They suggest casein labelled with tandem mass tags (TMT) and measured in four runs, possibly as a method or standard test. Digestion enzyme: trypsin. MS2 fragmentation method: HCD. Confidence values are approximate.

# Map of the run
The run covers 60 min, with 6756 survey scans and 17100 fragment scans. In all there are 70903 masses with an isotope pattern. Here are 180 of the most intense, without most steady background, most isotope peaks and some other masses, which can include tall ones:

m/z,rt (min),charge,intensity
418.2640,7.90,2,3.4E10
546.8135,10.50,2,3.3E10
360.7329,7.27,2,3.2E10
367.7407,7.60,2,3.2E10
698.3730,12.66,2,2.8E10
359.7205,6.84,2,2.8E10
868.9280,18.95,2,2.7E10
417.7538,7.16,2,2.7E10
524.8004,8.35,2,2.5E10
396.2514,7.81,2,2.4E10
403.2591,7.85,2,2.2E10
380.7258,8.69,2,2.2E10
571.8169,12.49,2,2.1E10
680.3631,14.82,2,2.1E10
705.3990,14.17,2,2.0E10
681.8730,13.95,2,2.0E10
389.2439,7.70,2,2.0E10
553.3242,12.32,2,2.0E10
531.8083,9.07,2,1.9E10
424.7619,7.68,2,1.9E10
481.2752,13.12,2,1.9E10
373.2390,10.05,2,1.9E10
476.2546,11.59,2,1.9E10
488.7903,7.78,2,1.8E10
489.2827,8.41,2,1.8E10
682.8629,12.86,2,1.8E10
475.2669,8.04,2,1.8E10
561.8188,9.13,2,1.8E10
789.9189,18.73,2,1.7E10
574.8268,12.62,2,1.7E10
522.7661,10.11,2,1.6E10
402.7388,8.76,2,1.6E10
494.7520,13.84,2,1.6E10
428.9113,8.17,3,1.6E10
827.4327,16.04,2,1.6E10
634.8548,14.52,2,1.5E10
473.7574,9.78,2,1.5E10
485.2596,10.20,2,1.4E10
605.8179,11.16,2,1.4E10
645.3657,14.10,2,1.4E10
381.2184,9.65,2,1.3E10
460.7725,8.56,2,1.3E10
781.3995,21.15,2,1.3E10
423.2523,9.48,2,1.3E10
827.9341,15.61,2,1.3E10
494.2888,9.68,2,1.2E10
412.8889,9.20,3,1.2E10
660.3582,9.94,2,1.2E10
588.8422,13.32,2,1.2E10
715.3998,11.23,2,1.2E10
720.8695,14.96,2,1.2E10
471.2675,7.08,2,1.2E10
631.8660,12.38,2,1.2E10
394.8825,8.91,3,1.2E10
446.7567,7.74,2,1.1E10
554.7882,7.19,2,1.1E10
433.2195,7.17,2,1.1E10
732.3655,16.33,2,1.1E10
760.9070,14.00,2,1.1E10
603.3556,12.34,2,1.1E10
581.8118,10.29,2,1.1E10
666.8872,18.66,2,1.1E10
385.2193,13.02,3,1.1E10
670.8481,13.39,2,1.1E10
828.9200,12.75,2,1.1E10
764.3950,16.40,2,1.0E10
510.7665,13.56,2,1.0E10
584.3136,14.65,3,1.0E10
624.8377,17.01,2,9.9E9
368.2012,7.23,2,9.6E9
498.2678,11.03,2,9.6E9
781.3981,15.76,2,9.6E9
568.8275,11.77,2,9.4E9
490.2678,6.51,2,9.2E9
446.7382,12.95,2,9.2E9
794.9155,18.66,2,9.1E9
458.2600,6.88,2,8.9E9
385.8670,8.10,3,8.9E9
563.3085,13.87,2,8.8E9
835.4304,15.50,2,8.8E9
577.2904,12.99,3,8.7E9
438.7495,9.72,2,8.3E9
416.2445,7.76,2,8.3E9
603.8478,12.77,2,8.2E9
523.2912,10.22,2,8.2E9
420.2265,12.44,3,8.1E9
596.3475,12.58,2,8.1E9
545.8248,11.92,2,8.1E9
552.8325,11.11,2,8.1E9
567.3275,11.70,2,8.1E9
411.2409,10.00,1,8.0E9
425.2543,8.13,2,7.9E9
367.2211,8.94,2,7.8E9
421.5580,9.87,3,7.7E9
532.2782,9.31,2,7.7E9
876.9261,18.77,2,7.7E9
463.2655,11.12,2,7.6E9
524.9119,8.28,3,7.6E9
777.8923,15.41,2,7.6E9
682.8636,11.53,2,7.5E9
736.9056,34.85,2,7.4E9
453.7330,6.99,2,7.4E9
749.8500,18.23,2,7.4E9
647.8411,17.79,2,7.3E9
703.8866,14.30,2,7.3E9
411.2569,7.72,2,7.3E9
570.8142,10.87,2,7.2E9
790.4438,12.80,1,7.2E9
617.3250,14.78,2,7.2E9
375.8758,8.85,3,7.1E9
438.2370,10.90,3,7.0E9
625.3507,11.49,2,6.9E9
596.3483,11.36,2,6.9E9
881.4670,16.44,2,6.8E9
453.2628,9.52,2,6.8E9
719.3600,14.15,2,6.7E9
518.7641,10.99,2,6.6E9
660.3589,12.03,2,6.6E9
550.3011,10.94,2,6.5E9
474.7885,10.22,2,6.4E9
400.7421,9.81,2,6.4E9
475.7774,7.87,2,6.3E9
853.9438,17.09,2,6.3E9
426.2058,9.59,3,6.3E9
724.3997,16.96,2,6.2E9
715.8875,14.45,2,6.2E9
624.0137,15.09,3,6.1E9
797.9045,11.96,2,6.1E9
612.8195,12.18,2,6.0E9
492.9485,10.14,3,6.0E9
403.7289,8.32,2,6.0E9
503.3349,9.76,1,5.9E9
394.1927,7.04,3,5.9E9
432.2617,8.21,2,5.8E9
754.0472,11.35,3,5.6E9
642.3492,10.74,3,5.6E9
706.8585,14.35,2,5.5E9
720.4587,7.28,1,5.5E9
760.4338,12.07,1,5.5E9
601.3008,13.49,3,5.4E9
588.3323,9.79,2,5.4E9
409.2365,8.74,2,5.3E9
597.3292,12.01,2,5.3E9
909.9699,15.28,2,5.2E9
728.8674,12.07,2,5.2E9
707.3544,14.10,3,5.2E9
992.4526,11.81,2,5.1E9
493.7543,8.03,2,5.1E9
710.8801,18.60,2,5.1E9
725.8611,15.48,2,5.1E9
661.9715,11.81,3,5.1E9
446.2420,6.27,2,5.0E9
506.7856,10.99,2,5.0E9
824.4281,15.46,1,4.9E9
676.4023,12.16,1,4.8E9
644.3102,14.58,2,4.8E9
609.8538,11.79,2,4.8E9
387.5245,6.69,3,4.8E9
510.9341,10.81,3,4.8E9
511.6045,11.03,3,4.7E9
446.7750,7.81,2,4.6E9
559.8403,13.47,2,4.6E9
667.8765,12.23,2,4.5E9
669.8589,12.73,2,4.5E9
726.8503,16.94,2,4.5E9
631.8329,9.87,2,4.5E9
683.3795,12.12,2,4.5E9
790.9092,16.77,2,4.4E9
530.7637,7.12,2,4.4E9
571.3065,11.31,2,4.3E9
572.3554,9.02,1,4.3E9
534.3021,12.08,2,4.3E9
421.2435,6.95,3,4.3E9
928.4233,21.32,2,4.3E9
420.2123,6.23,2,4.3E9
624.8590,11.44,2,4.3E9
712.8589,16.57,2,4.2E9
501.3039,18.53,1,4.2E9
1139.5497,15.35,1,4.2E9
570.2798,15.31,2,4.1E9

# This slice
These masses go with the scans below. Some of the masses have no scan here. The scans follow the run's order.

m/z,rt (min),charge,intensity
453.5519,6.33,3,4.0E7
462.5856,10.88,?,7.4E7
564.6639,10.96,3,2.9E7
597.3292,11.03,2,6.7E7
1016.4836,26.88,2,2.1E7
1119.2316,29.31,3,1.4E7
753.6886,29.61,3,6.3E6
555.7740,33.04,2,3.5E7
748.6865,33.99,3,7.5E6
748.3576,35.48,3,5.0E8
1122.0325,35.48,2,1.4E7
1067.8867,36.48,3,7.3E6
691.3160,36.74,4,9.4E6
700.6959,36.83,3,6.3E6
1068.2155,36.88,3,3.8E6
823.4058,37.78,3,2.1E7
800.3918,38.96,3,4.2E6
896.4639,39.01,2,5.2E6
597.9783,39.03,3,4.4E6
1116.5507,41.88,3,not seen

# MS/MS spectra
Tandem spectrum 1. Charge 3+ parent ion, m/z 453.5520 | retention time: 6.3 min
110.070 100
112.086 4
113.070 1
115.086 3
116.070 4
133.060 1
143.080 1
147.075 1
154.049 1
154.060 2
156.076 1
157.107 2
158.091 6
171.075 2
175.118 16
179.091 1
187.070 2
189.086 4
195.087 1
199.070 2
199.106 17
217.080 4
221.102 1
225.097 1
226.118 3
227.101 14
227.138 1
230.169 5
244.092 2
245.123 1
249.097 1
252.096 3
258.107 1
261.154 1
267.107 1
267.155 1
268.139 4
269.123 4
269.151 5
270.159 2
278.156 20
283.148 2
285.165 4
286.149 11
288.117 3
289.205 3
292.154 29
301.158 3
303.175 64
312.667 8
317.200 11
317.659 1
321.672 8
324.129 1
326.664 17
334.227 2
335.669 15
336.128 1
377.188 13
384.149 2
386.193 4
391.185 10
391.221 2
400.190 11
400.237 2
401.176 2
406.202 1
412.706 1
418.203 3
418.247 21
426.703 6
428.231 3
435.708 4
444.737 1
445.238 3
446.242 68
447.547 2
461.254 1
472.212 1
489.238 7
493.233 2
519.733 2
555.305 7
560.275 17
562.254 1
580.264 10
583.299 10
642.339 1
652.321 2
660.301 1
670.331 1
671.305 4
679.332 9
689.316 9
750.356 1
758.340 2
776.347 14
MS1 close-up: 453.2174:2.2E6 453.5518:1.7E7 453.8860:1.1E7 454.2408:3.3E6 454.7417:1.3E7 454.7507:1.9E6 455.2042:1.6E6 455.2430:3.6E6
What each peak is: 110.070 immonium H; 446.242 b2; 303.175 y2; 292.154 b3^2; 418.247 a2; 560.275 y5; 326.664 b4-H2O^2; 175.118 y1; 335.669 b4^2; 776.347 y7; 317.200 b1; 286.149 y2-NH3; 400.190 b5^2; 583.299 b3; 391.185 b5-H2O^2; 689.316 y6; 555.305 a3; 489.238 y4; 158.091 y1-NH3; 426.703 b6-H2O^2; 230.169 tag ion; 217.080 SE internal; 189.086 SE-CO internal; 435.708 b6^2; 285.165 y2-H2O; 671.305 y6-H2O; 112.086 immonium R-NH3; 115.086 AA-CO internal; 418.203 y3; 288.117 SEA internal; 428.231 b2-H2O; 289.205 a1; 401.176 y3-NH3; 447.547 parent-H2O^3; 519.733 b8-H2O^2; 244.092 DQ internal; 157.107 y1-H2O; 283.148 b3-H2O^2; 199.070 SE-H2O internal; 652.321 b4-H2O; 758.340 y7-H2O; 187.070 AD internal; 245.123 y4^2; 258.107 AAD internal; 670.331 b4; 267.107 EH internal; 225.097 HS internal; 249.097 EH-H2O internal; 642.339 a4; 143.080 AA internal; 472.212 y4-NH3
Potential peptides:
* (tmt)-SEHSEAADQR (high, 99%)

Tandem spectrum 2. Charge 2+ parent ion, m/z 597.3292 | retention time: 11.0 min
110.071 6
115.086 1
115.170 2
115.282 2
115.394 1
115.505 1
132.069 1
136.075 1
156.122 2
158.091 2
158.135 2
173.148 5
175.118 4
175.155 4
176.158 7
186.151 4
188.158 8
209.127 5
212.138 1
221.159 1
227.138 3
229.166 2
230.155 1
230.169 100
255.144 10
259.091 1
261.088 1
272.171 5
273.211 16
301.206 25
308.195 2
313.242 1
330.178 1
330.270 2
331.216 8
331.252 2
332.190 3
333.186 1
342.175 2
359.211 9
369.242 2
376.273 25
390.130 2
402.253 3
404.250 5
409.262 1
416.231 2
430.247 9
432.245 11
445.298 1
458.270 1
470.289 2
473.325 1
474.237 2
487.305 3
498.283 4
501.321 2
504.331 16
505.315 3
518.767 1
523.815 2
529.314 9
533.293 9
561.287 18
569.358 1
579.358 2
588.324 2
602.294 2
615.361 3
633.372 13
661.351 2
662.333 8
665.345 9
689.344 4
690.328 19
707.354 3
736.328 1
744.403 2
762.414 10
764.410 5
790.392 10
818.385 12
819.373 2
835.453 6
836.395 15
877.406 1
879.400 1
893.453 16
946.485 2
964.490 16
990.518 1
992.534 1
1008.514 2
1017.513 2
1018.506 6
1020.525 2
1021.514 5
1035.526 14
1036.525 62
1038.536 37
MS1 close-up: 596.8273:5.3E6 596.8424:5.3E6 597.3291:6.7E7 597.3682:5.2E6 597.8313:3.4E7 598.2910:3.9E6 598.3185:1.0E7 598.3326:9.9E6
What each peak is: 230.169 tag ion; 376.273 y1; 561.287 b3; 633.372 y4; 818.385 b6; 790.392 a6; 430.247 b2; 533.293 a3; 359.211 b1; 331.216 a1; 835.453 y6; 764.410 y5; 689.344 b5; 487.305 y2-H2O; 505.315 y2; 615.361 y4-H2O; 402.253 a2; 661.351 a5; 588.324 parent-H2O^2
Potential peptides:
* (tmt)-EAMAGEK(tmt) (high, 98%)

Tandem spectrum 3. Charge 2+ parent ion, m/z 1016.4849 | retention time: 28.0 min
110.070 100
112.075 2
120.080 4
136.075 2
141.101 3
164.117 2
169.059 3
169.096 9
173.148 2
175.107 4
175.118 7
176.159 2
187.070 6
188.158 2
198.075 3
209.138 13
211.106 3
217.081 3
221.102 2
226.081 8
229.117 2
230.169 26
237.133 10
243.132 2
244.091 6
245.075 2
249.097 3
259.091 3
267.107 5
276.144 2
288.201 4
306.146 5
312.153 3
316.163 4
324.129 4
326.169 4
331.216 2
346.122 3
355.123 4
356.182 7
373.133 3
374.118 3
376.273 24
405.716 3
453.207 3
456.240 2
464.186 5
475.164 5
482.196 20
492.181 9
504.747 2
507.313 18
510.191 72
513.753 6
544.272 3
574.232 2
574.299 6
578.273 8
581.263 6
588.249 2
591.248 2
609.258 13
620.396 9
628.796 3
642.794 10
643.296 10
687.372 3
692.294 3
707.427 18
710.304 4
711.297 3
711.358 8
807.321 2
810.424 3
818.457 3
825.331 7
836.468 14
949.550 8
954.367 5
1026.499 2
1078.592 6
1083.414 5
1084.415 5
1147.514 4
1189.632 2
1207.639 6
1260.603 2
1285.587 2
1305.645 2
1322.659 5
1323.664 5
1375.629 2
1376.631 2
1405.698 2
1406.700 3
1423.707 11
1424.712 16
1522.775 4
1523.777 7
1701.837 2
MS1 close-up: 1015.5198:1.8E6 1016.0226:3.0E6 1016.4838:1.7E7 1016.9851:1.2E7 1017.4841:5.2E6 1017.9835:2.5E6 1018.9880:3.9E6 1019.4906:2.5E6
What each peak is: 175.118 y1; 120.080 immonium F; 288.201 y2; 326.169 b3; 1147.514 y10; 544.272 b5; 687.372 y6; 211.106 b2-H2O; 1260.603 y11; 1376.631 y12 M+1; 1375.629 y12; 229.117 b2
Potential peptides:
* (ac)-SVPAFIDISEEDQAAELR (low, 45%)

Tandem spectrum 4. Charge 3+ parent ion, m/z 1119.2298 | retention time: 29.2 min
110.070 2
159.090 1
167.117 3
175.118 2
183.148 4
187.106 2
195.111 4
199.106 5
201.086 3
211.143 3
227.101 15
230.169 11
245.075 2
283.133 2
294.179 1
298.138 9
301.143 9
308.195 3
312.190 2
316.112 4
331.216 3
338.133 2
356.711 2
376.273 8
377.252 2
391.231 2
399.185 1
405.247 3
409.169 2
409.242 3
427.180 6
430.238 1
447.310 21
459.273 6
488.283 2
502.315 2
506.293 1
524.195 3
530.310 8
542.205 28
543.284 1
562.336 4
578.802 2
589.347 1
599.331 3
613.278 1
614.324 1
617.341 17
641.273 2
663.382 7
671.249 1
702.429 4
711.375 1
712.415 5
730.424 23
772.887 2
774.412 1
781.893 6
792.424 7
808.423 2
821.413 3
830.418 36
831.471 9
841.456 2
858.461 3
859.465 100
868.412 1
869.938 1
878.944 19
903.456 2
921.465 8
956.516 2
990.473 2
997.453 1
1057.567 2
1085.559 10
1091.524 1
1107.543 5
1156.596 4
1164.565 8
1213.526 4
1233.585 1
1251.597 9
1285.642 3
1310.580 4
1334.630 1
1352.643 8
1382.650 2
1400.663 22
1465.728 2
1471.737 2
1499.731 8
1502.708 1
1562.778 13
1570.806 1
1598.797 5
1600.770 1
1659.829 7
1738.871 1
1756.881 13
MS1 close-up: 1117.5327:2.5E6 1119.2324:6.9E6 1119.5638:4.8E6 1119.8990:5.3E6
What each peak is: 859.465 b6; 830.418 y13^2; 542.205 PEAED internal; 730.424 b5; 1400.663 b11; 447.310 y2; 878.944 y14^2; 617.341 b4; 227.101 EP internal; 1756.881 y14; 1562.778 y12; 230.169 tag ion; 1085.559 b8; 298.138 PEA internal; 1251.597 y9; 831.471 a6; 1499.731 b12; 376.273 y1; 1352.643 y10; 530.310 b3; 1164.565 y8; 921.465 y6; 792.424 y5; 1659.829 y13; 663.382 y4; 427.180 EPEA internal; 459.273 b2; 781.893 y12^2; 1598.797 b13; 1107.543 y7; 712.415 b5-H2O; 199.106 EP-CO internal; 702.429 a5; 316.112 AED internal; 562.336 y3; 195.111 PP internal; 1156.596 b9; 183.148 PL-CO internal; 167.117 PP-CO internal; 201.086 EA internal; 308.195 PPL internal; 211.143 PL internal; 599.331 b4-H2O; 409.242 PPLT internal; 405.247 PPPL internal; 1285.642 b10; 821.413 y13-H2O^2; 331.216 b1; 1382.650 b11-H2O; 245.075 ED internal; 1465.728 y11; 641.273 PEAEDV internal; 841.456 b6-H2O; 391.231 VPPP internal; 903.456 y6-H2O; 502.315 a3; 1471.737 a12; 312.190 PLT internal; 1057.567 a8; 956.516 b7; 772.887 y12-H2O^2; 589.347 a4; 506.293 PPPLT internal; 774.412 y5-H2O; 159.090 immonium W; 1738.871 y14-H2O; 1334.630 y10-H2O; 1570.806 a13; 1091.524 y18-NH3^2; 1233.585 y9-H2O; 294.179 VPP internal; 869.938 y14-H2O^2
Potential peptides:
* (tmt)-TQASLEPEAEDVVPPPLTSGWEETDAK(tmt) picked at isotope +1 (high, 99%)

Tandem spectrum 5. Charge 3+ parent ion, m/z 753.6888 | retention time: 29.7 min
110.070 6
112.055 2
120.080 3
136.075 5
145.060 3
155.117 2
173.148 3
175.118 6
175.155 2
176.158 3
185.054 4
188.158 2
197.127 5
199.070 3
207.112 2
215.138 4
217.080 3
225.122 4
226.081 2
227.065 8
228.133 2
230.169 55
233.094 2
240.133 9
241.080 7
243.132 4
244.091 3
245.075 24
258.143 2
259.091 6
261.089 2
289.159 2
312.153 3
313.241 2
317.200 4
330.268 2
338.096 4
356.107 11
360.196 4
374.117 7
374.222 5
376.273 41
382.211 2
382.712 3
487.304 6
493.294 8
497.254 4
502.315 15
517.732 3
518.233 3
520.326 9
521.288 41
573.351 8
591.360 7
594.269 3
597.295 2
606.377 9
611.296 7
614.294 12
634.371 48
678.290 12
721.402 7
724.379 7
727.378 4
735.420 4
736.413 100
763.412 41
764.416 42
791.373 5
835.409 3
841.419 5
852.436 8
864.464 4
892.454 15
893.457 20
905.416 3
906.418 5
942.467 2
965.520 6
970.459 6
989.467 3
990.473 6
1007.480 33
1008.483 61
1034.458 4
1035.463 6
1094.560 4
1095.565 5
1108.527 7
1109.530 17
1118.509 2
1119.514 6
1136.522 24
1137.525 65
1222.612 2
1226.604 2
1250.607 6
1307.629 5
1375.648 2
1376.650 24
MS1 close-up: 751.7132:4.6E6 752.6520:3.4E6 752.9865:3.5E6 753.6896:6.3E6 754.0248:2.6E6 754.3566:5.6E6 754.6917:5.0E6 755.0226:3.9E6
What each peak is: 230.169 tag ion; 614.294 b4-CH4SO; 678.290 b4; 852.436 y7; 724.379 y6; 611.296 y5; 110.070 immonium H; 175.118 y1; 965.520 y8; 970.459 b7-CH4SO; 791.373 b5; 841.419 b6-CH4SO; 1095.565 y9 M+1; 360.196 y3; 1034.458 b7; 497.254 y4; 1094.560 y9; 727.378 b5-CH4SO; 905.416 b6; 835.409 y7-NH3; 594.269 y5-NH3; 289.159 y2
Potential peptides:
* (tmt)-M(ox)EGDLNEMEIQLNHANR (fairly high, 90%)

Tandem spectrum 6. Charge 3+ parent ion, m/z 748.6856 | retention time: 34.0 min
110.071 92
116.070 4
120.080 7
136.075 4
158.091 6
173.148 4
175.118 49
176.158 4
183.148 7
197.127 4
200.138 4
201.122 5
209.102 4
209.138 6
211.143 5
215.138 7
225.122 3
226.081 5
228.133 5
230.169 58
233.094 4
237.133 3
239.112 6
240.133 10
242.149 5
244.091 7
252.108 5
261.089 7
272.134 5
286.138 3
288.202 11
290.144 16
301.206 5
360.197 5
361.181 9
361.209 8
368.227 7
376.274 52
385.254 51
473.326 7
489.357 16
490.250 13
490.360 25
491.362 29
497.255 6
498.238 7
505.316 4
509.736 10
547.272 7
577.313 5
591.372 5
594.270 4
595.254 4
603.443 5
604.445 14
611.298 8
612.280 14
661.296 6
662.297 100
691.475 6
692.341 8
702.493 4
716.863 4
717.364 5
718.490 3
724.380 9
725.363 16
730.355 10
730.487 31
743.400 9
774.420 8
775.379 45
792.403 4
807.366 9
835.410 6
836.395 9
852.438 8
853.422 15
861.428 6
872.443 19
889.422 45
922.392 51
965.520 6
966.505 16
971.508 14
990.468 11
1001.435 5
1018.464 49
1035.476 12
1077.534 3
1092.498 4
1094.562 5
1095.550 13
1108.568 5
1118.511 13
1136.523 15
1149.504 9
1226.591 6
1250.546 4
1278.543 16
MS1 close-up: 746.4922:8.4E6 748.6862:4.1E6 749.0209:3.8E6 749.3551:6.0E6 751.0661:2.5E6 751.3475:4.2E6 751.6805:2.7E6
What each peak is: 662.297 b4; 110.071 immonium H; 230.169 tag ion; 175.118 y1; 1018.464 b7; 889.422 b6; 775.379 b5; 290.144 y2; 725.363 y6; 1278.543 b9; 966.505 y8; 853.422 y7; 612.280 y5; 490.250 b2; 1095.550 y9; 1035.476 b16^2; 990.468 a7; 1149.504 b8; 361.181 y3; 836.395 y7-NH3; 361.209 b1; 244.091 NE internal; 547.272 b3; 261.089 EM internal; 498.238 y4; 158.091 y1-NH3; 1226.591 y10; 861.428 a6; 252.108 NH internal; 226.081 NE-H2O internal; 242.149 IQ internal; 228.133 LN internal; 272.134 y2-H2O; 1001.435 b7-NH3; 233.094 EM-CO internal; 200.138 LN-CO internal; 1250.546 a9; 595.254 y5-NH3; 209.102 HA internal; 1077.534 y9-H2O; 286.138 GDL internal
Potential peptides:
* (tmt)-MEGDLNEMEIQLNHAN(deam)R (fairly high, 95%)

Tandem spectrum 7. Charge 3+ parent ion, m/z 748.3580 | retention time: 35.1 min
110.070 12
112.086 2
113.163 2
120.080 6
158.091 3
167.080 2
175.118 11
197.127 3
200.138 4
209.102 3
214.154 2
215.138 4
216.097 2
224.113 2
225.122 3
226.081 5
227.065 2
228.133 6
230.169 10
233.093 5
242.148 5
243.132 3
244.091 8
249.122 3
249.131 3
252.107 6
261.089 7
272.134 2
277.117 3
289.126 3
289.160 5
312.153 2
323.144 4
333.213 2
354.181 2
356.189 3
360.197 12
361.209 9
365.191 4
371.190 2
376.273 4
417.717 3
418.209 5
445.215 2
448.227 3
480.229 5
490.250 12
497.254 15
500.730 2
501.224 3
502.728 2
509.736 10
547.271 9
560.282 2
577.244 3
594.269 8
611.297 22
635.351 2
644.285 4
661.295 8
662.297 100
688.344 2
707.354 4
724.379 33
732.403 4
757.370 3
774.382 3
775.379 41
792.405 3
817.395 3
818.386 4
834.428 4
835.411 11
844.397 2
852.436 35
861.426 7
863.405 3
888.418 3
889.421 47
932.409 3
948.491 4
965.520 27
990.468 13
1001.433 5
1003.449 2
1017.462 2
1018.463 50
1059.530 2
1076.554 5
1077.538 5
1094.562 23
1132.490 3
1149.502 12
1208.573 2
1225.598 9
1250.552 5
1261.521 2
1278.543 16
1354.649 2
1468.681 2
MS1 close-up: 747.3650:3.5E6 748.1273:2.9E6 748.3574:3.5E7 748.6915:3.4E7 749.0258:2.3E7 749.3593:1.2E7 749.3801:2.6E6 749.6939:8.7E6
Relative to scan 6, this peptide measures about 0.98 Da lighter. Shared peaks include that scan's b3, b4, b5, b6, b7, b8, b9 and y1. Moved by the same mass: scan 6's y2 to 289.160, y3 to 360.197, y4 to 497.254, y5 to 611.297, y6 to 724.379.
What each peak is: 662.297 b4; 1018.463 b7; 889.421 b6; 775.379 b5; 852.436 y7; 724.379 y6; 965.520 y8; 1094.562 y9; 611.297 y5; 1278.543 b9; 497.254 y4; 990.468 a7; 490.250 b2; 1149.502 b8; 110.070 immonium H; 360.197 y3; 175.118 y1; 835.411 y7-NH3; 230.169 tag ion; 1225.598 y10; 361.209 b1; 547.271 b3; 594.269 y5-NH3; 244.091 NE internal; 261.089 EM internal; 861.426 a6; 228.133 LN internal; 252.107 NH internal; 1250.552 a9; 289.160 y2; 242.148 IQ internal; 1077.538 y9-NH3; 480.229 y4-NH3; 418.209 y7-NH3^2; 226.081 NE-H2O internal; 1076.554 y9-H2O; 233.093 EM-CO internal; 1001.433 b7-NH3; 948.491 y8-NH3; 200.138 LN-CO internal; 644.285 b4-H2O; 707.354 y6-NH3; 215.138 EI-CO internal; 365.191 LNH internal; 323.144 NHA internal; 209.102 HA internal; 243.132 EI internal; 249.131 y4^2; 757.370 b5-H2O; 225.122 EI-H2O internal; 356.189 QLN internal; 158.091 y1-NH3; 333.213 a1; 1354.649 y11; 1261.521 b9-NH3; 272.134 y2-NH3; 1208.573 y10-NH3; 224.113 NH-CO internal; 371.190 EIQ internal; 214.154 IQ-CO internal; 354.181 y6-NH3^2; 112.086 immonium R-NH3; 1468.681 y12; 216.097 NE-CO internal
Potential peptides:
* (tmt)-MEGDLNEMEIQLNHANR (high, 99%)

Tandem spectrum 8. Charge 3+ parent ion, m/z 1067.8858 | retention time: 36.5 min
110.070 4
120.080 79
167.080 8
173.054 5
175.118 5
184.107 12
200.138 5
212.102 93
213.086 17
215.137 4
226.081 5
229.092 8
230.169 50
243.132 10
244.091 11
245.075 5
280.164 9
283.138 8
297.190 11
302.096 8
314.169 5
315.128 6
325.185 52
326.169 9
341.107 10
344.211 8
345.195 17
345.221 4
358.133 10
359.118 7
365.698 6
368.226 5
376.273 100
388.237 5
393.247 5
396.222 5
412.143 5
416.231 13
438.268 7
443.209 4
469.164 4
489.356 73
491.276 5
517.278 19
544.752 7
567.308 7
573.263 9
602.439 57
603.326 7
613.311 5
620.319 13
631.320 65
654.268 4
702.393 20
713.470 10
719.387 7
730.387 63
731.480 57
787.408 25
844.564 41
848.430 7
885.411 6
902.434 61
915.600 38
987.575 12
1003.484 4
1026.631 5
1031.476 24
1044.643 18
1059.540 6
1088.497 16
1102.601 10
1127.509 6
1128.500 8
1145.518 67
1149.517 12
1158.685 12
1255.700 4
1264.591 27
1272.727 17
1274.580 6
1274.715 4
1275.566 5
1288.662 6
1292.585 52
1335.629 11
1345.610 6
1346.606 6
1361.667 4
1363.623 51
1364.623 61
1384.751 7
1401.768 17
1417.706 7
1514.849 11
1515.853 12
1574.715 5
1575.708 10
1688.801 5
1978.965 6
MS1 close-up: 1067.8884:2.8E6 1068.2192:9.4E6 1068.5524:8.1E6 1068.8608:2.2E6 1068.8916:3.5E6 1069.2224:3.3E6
What each peak is: 376.273 y1; 212.102 PN internal; 120.080 immonium F; 489.356 y2; 1145.518 b10; 631.320 b4; 730.387 b5; 902.434 b7; 1364.623 b12 M+1; 602.439 y3; 731.480 y4; 1292.585 b11; 325.185 PNI internal; 1363.623 b12; 230.169 tag ion; 844.564 y5; 915.600 y6; 1264.591 a11; 787.408 b6; 1031.476 b8; 702.393 a5; 517.278 b3; 1044.643 y7; 1401.768 y10; 345.195 b1; 1272.727 y9; 1088.497 b9; 416.231 b2; 184.107 PN-CO internal; 1158.685 y8; 1515.853 y11 M+1; 244.091 EN internal; 1514.849 y11; 1335.629 a12; 1575.708 b14 M+1; 358.133 ENN internal; 243.132 LE internal; 713.470 y4-H2O; 302.096 GDE internal; 283.138 APN internal; 229.092 NN internal; 1128.500 b10-NH3; 1384.751 y10-NH3; 438.268 PNIL internal; 567.308 PNILE internal; 603.326 a4; 359.118 GDEG internal; 1127.509 b10-H2O; 1346.606 b12-NH3; 315.128 NEA internal; 1274.580 b11-H2O; 1345.610 b12-H2O; 885.411 b7-NH3; 1574.715 b14; 388.237 a2; 1026.631 y7-H2O; 314.169 EAL internal; 1275.566 b11-NH3; 245.075 DE internal; 396.222 APNI internal; 226.081 EN-H2O internal; 173.054 GD internal; 613.311 b4-H2O; 1003.484 a8; 443.209 EALE internal; 1255.700 y9-NH3; 215.137 LE-CO internal
Potential peptides:
* (tmt)-DATNVGDEGGFAPNILENNEALELLK(tmt) (high, 99%)

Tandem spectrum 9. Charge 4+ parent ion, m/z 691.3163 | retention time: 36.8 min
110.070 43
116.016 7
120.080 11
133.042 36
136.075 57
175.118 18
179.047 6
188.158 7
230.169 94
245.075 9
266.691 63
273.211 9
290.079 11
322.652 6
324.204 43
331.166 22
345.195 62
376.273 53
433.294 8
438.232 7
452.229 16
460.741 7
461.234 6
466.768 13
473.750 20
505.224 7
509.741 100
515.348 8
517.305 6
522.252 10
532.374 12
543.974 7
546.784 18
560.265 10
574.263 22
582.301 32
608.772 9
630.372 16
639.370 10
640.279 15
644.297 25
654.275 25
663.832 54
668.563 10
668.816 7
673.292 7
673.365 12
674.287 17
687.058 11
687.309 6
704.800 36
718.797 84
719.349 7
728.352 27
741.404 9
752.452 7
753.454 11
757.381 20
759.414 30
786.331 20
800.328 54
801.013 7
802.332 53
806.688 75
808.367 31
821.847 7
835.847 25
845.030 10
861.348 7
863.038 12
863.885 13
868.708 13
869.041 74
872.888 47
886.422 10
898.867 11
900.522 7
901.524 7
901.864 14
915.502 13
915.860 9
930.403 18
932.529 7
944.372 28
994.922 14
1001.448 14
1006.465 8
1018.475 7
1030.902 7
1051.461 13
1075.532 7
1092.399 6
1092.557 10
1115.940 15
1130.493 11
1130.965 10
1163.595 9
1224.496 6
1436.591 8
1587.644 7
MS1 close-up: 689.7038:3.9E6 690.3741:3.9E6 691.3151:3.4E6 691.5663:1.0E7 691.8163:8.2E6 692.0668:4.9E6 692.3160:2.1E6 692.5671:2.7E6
What each peak is: 509.741 b6^2; 230.169 tag ion; 718.797 b9^2; 806.688 y17^3; 266.691 y2^2; 345.195 b1; 136.075 immonium Y; 663.832 y9^2; 800.328 b10^2; 376.273 y1; 872.888 y12^2; 324.204 y3^2; 133.042 immonium C(cam); 582.301 y8^2; 808.367 y11^2; 759.414 y4-NH3; 944.372 b13^2; 728.352 y10^2; 835.847 b11^2; 644.297 b3-NH3; 654.275 b8^2; 574.263 b7^2; 331.166 b3^2; 757.381 b4-NH3; 930.403 y13^2; 546.784 y7^2; 630.372 y3-NH3; 452.229 b5^2; 1115.940 b16^2; 1001.448 b6-NH3; 994.922 y14^2; 466.768 y6^2; 863.885 y12-H2O^2; 915.502 y6-NH3; 1051.461 y15^2; 532.374 y2; 290.079 EC(cam) internal; 1130.493 b7-NH3; 687.058 parent-NH3^4; 886.422 b5-NH3; 1092.557 y7; 915.860 b12^2; 1163.595 y8; 245.075 ED internal; 515.348 y2-NH3; 1436.591 b9; 1075.532 y7-NH3; 719.349 y10-H2O^2; 932.529 y6; 1018.475 b6; 505.224 b2; 322.652 b3-NH3^2; 687.309 parent-NH3^4 M+1
Potential peptides:
* (tmt)-DC(cam)RLEDEC(cam)EYAC(cam)GVEDRK(tmt) (high, 99%)

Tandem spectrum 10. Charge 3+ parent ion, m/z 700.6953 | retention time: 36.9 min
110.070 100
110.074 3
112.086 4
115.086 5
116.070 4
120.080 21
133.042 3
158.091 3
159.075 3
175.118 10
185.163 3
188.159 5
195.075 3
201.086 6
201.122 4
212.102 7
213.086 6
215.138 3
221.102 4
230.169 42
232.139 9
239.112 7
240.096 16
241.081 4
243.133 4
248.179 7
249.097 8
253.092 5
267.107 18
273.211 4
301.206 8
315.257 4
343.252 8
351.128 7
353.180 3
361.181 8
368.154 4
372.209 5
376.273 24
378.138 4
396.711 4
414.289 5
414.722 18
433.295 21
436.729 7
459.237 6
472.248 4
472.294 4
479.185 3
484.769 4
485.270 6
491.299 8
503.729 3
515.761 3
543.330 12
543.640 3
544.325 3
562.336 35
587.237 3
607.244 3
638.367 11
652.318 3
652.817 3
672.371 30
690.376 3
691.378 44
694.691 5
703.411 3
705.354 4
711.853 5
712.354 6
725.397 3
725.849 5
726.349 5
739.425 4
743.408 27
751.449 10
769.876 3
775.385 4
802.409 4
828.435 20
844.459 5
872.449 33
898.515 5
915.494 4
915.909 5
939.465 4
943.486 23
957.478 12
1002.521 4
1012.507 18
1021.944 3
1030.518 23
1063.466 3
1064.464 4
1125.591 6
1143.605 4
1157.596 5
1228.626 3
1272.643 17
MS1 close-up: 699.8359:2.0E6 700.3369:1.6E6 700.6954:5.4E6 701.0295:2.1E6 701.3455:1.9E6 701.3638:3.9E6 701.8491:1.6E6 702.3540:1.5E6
What each peak is: 110.070 immonium H; 691.378 y4; 230.169 tag ion; 562.336 y3; 872.449 b6; 672.371 b4; 743.408 b5; 376.273 y1; 1030.518 b8; 943.486 b7; 433.295 y2; 828.435 y5; 414.722 y5^2; 1012.507 b8-H2O; 267.107 EH internal; 1272.643 b10; 957.478 y6; 543.330 b3; 301.206 b1; 249.097 EH-H2O internal; 239.112 EH-CO internal; 1125.591 b9-H2O; 201.086 EA internal; 1157.596 y8; 414.289 b2; 844.459 a6; 694.691 parent-H2O^3; 939.465 y6-H2O; 1002.521 a8; 201.122 SL internal; 273.211 a1; 915.494 a7; 1143.605 b9; 705.354 b11^2; 243.133 LE internal; 1228.626 y9; 544.325 y3-H2O; 725.397 b5-H2O; 159.075 AS internal; 215.138 LE-CO internal; 769.876 b12^2
Potential peptides:
* (tmt)-ALEEAEASLEHEEGK(tmt) (high, 99%)

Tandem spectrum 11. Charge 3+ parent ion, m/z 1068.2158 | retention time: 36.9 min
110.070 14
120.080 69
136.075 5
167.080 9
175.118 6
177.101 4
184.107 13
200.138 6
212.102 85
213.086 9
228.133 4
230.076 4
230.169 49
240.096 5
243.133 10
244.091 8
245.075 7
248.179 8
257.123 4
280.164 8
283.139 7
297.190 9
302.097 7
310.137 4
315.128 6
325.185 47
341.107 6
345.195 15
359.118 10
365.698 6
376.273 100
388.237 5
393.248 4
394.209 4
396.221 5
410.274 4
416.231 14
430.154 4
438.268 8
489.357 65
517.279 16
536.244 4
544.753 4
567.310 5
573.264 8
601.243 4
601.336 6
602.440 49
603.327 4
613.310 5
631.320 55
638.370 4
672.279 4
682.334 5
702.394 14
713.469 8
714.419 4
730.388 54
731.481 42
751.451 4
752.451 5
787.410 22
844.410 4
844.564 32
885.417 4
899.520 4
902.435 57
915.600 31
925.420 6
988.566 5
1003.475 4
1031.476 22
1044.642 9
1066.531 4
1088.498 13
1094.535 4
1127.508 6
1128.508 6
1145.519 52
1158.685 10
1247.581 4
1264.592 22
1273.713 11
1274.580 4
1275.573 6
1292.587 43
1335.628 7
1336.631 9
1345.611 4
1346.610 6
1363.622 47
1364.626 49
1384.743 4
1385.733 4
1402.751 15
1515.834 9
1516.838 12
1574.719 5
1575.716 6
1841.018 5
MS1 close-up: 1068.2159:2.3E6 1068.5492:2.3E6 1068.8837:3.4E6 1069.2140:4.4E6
Relative to scan 8, this peptide measures about 0.99 Da heavier. Shared peaks include scan 8's y1, y2, y3, y4, y5, y6, y7 and y8. Shifted by that mass: that scan's y9 to 1273.713, y10 to 1402.751, y11 to 1515.834.
What each peak is: 376.273 y1; 212.102 PN internal; 120.080 immonium F; 489.357 y2; 902.435 b7; 631.320 b4; 730.388 b5; 1145.519 b10; 1364.626 b12 M+1; 602.440 y3; 230.169 tag ion; 1363.622 b12; 325.185 PNI internal; 1292.587 b11; 731.481 y4; 844.564 y5; 915.600 y6; 1031.476 b8; 1264.592 a11; 787.410 b6; 517.279 b3; 345.195 b1; 1402.751 y10; 702.394 a5; 416.231 b2; 1088.498 b9; 184.107 PN-CO internal; 1516.838 y11 M+1; 1273.713 y9; 359.118 EN(deam)N internal; 243.133 LE internal; 1158.685 y8; 1044.642 y7; 1515.834 y11; 1336.631 a12 M+1; 244.091 NE internal; 713.469 y4-H2O; 438.268 PNIL internal; 245.075 DE internal; 302.097 GDE internal; 283.139 APN internal; 1335.628 a12; 1275.573 b11-H2O M+1; 1346.610 b12-H2O M+1; 1575.716 b14 M+1; 341.107 EN(deam)N-H2O internal; 315.128 NEA internal; 200.138 NI-CO internal; 1128.508 b10-H2O M+1; 1127.508 b10-H2O; 682.334 PNILEN(deam) internal; 396.221 APNI internal; 567.310 PNILE internal; 613.310 b4-H2O; 1574.719 b14; 388.237 a2; 603.327 a4; 1385.733 y10-NH3; 1003.475 a8; 1345.611 b12-H2O; 885.417 b7-NH3; 1274.580 b11-H2O; 1384.743 y10-H2O; 430.154 N(deam)NEA internal; 228.133 NI internal; 230.076 N(deam)N internal
Potential peptides:
* (tmt)-DATNVGDEGGFAPNILEN(deam)NEALELLK(tmt) (fairly high, 95%)

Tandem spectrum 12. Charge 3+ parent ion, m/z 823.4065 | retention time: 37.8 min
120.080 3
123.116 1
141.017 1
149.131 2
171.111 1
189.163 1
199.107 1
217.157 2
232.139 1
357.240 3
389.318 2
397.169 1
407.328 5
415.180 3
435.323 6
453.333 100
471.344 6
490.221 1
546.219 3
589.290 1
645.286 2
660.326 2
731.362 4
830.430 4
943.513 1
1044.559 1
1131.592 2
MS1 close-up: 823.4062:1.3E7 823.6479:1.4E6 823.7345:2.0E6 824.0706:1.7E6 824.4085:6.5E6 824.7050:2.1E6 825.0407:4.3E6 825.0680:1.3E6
What each peak is: 830.430 y8; 731.362 y7; 120.080 immonium F; 660.326 y6; 943.513 y9; 589.290 y5; 232.139 y2; 490.221 y4
Potential peptides:
* (tmt)-AEM(ox)VLSDDNFASIVAAVEEGR (fairly high, 90%)

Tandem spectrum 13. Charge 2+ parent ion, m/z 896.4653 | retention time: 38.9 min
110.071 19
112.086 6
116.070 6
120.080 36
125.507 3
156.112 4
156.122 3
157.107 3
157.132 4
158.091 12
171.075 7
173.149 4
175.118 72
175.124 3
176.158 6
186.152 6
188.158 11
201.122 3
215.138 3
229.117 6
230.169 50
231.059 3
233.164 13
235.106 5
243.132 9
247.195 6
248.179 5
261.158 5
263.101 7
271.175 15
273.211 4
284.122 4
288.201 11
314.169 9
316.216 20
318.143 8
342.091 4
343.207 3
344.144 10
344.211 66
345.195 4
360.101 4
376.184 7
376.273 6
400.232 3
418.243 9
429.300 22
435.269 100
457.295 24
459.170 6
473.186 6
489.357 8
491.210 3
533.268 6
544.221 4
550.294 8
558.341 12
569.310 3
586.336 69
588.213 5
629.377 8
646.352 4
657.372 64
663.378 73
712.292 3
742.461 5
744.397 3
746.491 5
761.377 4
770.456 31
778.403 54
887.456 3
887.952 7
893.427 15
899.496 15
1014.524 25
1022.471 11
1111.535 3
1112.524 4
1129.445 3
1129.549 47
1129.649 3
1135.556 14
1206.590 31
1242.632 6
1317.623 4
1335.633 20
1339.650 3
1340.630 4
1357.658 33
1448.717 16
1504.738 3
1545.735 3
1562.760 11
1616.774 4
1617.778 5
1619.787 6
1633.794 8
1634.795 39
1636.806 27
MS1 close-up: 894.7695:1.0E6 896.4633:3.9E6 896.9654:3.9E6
What each peak is: 435.269 y3; 663.378 y5; 175.118 y1; 586.336 b3; 344.211 b1; 657.372 b4; 778.403 y6; 230.169 tag ion; 1129.549 b8; 120.080 immonium F; 1357.658 b10; 770.456 b5; 1206.590 y10; 1014.524 b7; 457.295 b2; 429.300 a2; 1335.633 y11; 316.216 a1; 1448.717 y12; 899.496 b6; 271.175 y2-NH3; 893.427 y7; 1135.556 y9; 233.164 FL-CO internal; 158.091 y1-NH3; 558.341 a3; 288.201 y2; 1022.471 y8; 344.144 DDL internal; 243.132 LE internal; 418.243 y3-NH3; 314.169 LEA internal; 550.294 y4; 629.377 a4; 887.952 parent-NH3^2; 376.184 LDF internal; 263.101 DF internal; 459.170 DDLD internal; 229.117 DL internal; 112.086 immonium R-NH3; 533.268 y4-NH3; 1242.632 b9; 473.186 LEDD internal; 235.106 DF-CO internal; 261.158 FL internal; 742.461 a5; 360.101 EDD internal; 646.352 y5-NH3; 1317.623 y11-H2O; 342.091 EDD-H2O internal; 1340.630 b10-NH3; 761.377 y6-NH3; 1112.524 b8-NH3; 201.122 DL-CO internal; 1504.738 b11; 1339.650 b10-H2O; 1111.535 b8-H2O; 215.138 LE-CO internal; 569.310 b3-NH3; 231.059 DD internal; 491.210 DLDF internal; 887.456 parent-H2O^2; 157.107 y1-H2O
Potential peptides:
* (tmt)-NLEALEDDLDFLR (high, 99%)

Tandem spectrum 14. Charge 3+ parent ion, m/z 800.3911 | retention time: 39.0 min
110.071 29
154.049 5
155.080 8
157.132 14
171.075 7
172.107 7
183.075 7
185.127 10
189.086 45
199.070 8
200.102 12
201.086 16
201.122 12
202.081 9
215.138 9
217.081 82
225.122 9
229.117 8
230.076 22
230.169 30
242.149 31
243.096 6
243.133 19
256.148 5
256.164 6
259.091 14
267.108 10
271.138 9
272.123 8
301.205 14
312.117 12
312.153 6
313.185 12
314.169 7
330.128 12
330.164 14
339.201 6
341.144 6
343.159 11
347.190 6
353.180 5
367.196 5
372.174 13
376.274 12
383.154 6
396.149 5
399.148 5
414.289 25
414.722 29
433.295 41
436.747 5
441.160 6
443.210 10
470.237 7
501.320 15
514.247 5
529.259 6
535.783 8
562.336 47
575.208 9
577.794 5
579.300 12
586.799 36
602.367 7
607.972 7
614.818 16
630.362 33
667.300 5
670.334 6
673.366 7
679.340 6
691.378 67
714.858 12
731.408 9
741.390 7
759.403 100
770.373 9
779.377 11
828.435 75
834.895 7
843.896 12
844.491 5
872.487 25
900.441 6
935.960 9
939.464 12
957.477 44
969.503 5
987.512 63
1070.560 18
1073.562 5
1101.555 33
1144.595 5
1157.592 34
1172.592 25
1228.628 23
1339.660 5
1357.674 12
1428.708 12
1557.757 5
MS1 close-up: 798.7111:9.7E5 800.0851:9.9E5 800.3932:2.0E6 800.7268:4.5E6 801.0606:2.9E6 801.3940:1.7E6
Relative to scan 10, this peptide measures about 299.09 Da heavier. The peaks in common include scan 10's y2, y3, y4, y5, y5^2, y6, y8 and y9.
What each peak is: 217.081 b2; 828.435 y5; 691.378 y4; 562.336 y3; 189.086 a2; 957.477 y6; 433.295 y2; 1157.592 y8; 242.149 LQ internal; 230.169 tag ion; 110.071 immonium H; 414.722 y5^2; 1228.628 y9; 243.133 EL internal; 1070.560 y7; 201.086 EA internal; 614.818 y9^2; 330.164 b3; 157.132 AL-CO internal; 259.091 EE internal; 372.174 LEE internal; 843.896 y13^2; 313.185 LQA internal; 579.300 y8^2; 201.122 SL internal; 312.117 EEA-H2O internal; 330.128 EEA internal; 1357.674 y10; 376.274 y1; 714.858 y11^2; 200.102 QA internal; 939.464 y6-H2O; 1428.708 y11; 779.377 y12^2; 185.127 AL internal; 443.210 ALEE internal; 267.108 EH internal; 271.138 QAA internal; 225.122 EL-H2O internal; 770.373 y12-H2O^2; 935.960 y15^2; 215.138 EL-CO internal; 272.123 AEA internal; 199.070 b2-H2O; 535.783 y7^2; 673.366 y4-H2O; 314.169 ALE internal; 172.107 QA-CO internal; 183.075 EA-H2O internal; 834.895 y13-H2O^2; 470.237 y6-H2O^2; 679.340 y10^2; 900.441 y14^2; 312.153 b3-H2O; 529.259 b5; 256.164 AAL internal; 670.334 y10-H2O^2; 1339.660 y10-H2O; 396.149 EHE internal; 1557.757 y12
Potential peptides:
* SELQAALEEAEASLEHEEGK(tmt) (high, 99%)

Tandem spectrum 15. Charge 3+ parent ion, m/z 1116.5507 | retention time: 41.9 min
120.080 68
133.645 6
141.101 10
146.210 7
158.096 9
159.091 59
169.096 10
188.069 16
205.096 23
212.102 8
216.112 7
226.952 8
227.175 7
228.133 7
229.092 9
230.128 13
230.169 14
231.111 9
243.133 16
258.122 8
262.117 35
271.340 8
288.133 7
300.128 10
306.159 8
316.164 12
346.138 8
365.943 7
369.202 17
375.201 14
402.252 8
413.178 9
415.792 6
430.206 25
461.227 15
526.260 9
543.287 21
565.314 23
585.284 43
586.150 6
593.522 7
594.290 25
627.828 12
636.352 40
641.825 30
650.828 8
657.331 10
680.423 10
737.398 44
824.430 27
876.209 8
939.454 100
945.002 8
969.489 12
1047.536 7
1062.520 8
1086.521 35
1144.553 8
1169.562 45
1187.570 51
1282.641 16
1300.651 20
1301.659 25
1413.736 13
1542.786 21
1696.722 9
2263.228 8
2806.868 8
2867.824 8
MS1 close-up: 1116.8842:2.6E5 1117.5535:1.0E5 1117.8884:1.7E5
What each peak is: 939.454 b7; 120.080 immonium F; 159.091 immonium W; 1187.570 b9; 1169.562 b9-H2O; 737.398 b5; 636.352 b4; 1086.521 b8; 262.117 y2; 824.430 b6; 1301.659 b10 M+1; 430.206 NPAF internal; 565.314 b3; 205.096 y1; 543.287 PAFNL internal; 1542.786 b12; 1300.651 b10; 1282.641 b10-H2O; 243.133 LE internal; 375.201 FNL internal; 230.169 tag ion; 1413.736 b11; 230.128 WA-CO internal; 316.164 PAF internal; 300.128 NNA internal; 169.096 PA internal; 141.101 PA-CO internal; 229.092 NN internal; 402.252 b2; 258.122 WA internal; 212.102 NP internal; 228.133 LN internal; 227.175 LL internal
Potential peptides:
* (tmt)-ATYATSDFTLLELNNAANPAFNLFWAGW (fairly high, 90%)

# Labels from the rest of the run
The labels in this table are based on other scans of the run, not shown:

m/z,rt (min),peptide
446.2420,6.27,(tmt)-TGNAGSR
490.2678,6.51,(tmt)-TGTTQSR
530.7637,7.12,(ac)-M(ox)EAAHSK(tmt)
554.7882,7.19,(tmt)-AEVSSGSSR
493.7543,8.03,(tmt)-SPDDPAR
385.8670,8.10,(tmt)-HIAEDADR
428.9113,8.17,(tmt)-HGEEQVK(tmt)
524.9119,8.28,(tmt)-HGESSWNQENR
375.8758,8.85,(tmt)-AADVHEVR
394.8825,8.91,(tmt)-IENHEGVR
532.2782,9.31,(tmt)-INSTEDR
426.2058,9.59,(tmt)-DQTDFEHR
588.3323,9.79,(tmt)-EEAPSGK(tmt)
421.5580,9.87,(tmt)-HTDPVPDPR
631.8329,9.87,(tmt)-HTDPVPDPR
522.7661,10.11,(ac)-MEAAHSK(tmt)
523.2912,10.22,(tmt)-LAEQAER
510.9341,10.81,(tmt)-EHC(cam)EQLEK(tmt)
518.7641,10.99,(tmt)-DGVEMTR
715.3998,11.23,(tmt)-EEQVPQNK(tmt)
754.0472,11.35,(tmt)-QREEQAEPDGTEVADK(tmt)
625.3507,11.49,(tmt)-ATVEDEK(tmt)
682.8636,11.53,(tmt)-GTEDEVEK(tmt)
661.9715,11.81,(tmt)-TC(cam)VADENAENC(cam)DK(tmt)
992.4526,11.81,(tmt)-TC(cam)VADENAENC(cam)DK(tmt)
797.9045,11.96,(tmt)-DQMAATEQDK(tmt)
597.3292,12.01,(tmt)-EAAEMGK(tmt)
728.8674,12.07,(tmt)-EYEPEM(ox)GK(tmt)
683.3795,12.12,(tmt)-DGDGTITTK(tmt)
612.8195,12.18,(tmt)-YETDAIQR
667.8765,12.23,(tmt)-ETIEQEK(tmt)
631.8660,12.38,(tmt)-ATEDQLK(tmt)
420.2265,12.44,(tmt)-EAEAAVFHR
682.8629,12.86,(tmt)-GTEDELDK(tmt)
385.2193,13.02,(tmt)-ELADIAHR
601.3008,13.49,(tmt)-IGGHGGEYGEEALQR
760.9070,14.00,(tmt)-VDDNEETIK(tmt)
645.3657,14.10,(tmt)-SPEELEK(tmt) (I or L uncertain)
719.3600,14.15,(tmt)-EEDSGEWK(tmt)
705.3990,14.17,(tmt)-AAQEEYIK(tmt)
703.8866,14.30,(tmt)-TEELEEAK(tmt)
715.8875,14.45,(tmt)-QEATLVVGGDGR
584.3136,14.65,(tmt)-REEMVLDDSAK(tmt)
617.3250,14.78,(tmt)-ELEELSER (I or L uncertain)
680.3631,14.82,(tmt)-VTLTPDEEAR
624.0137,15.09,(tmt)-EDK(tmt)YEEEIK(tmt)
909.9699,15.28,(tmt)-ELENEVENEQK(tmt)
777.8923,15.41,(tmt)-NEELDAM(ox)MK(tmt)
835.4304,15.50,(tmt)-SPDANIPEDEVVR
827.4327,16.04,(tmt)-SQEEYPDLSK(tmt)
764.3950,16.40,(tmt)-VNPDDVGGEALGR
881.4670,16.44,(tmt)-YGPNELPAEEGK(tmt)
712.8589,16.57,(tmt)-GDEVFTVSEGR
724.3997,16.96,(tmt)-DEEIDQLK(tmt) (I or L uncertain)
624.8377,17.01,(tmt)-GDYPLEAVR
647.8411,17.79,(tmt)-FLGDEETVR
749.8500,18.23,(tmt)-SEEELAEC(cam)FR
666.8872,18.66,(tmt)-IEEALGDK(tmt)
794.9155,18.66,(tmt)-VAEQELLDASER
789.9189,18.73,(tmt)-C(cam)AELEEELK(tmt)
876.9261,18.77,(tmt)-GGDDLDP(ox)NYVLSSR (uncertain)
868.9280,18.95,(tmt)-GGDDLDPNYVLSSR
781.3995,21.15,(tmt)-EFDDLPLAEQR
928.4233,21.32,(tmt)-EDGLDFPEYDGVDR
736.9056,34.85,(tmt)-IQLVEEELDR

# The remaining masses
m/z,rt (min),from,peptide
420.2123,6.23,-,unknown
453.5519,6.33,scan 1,(tmt)-SEHSEAADQR
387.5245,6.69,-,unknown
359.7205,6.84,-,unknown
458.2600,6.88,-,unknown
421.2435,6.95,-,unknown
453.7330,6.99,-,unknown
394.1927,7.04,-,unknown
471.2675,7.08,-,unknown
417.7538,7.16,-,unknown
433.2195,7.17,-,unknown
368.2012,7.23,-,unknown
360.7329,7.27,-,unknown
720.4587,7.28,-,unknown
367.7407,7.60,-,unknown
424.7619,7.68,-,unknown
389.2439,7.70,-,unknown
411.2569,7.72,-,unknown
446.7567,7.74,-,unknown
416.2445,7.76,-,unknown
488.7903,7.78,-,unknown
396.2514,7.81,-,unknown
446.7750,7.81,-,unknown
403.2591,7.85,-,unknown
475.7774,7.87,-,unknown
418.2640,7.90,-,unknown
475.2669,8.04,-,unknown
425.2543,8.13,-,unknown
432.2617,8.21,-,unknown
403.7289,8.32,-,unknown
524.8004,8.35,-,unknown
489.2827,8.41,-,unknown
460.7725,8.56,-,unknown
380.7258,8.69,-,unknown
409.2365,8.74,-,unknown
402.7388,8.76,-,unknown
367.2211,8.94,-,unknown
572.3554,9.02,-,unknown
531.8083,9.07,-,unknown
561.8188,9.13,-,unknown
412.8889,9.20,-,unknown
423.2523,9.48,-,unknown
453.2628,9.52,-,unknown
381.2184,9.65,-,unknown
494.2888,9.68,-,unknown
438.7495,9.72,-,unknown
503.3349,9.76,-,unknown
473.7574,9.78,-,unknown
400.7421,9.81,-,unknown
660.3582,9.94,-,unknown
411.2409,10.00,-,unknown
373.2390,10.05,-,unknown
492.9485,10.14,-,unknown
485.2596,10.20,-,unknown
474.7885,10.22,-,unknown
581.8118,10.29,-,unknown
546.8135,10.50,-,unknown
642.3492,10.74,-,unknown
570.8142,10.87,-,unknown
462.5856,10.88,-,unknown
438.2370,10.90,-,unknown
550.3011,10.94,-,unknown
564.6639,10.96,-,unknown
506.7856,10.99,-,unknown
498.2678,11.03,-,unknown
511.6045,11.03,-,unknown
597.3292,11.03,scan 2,(tmt)-EAMAGEK(tmt)
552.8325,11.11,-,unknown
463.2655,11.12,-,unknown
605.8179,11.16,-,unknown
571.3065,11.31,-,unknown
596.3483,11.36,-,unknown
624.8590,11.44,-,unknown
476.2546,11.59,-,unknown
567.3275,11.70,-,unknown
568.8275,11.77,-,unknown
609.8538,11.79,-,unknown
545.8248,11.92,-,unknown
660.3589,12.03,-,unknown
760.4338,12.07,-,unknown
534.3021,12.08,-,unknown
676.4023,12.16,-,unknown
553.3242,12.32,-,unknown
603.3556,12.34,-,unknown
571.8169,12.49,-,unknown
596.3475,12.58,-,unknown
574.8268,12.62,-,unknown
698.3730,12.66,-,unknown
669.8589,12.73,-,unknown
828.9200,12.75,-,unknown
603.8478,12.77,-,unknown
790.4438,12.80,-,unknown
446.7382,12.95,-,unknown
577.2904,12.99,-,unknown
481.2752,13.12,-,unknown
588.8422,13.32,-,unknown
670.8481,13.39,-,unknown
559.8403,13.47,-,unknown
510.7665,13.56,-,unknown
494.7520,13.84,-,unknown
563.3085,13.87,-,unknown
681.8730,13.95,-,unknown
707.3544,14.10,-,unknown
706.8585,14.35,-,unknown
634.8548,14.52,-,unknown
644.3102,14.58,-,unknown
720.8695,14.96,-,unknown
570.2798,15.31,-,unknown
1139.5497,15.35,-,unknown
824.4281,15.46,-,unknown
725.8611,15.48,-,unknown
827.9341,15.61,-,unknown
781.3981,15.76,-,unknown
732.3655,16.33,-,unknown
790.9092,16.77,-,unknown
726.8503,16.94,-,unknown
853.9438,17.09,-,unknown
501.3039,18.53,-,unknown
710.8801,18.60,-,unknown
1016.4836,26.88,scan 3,(ac)-SVPAFIDISEEDQAAELR (only a guess)
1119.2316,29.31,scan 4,(tmt)-TQASLEPEAEDVVPPPLTSGWEETDAK(tmt) picked at isotope +1
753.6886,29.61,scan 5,(tmt)-M(ox)EGDLNEMEIQLNHANR
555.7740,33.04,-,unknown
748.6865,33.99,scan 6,(tmt)-MEGDLNEMEIQLNHAN(deam)R
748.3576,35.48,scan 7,(tmt)-MEGDLNEMEIQLNHANR
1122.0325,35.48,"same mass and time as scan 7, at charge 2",(tmt)-MEGDLNEMEIQLNHANR
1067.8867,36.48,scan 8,(tmt)-DATNVGDEGGFAPNILENNEALELLK(tmt)
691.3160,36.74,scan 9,(tmt)-DC(cam)RLEDEC(cam)EYAC(cam)GVEDRK(tmt)
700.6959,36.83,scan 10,(tmt)-ALEEAEASLEHEEGK(tmt)
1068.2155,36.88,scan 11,(tmt)-DATNVGDEGGFAPNILEN(deam)NEALELLK(tmt)
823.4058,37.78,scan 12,(tmt)-AEM(ox)VLSDDNFASIVAAVEEGR
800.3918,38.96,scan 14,SELQAALEEAEASLEHEEGK(tmt)
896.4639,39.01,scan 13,(tmt)-NLEALEDDLDFLR
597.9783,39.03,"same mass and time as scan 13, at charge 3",(tmt)-NLEALEDDLDFLR
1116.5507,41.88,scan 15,(tmt)-ATYATSDFTLLELNNAANPAFNLFWAGW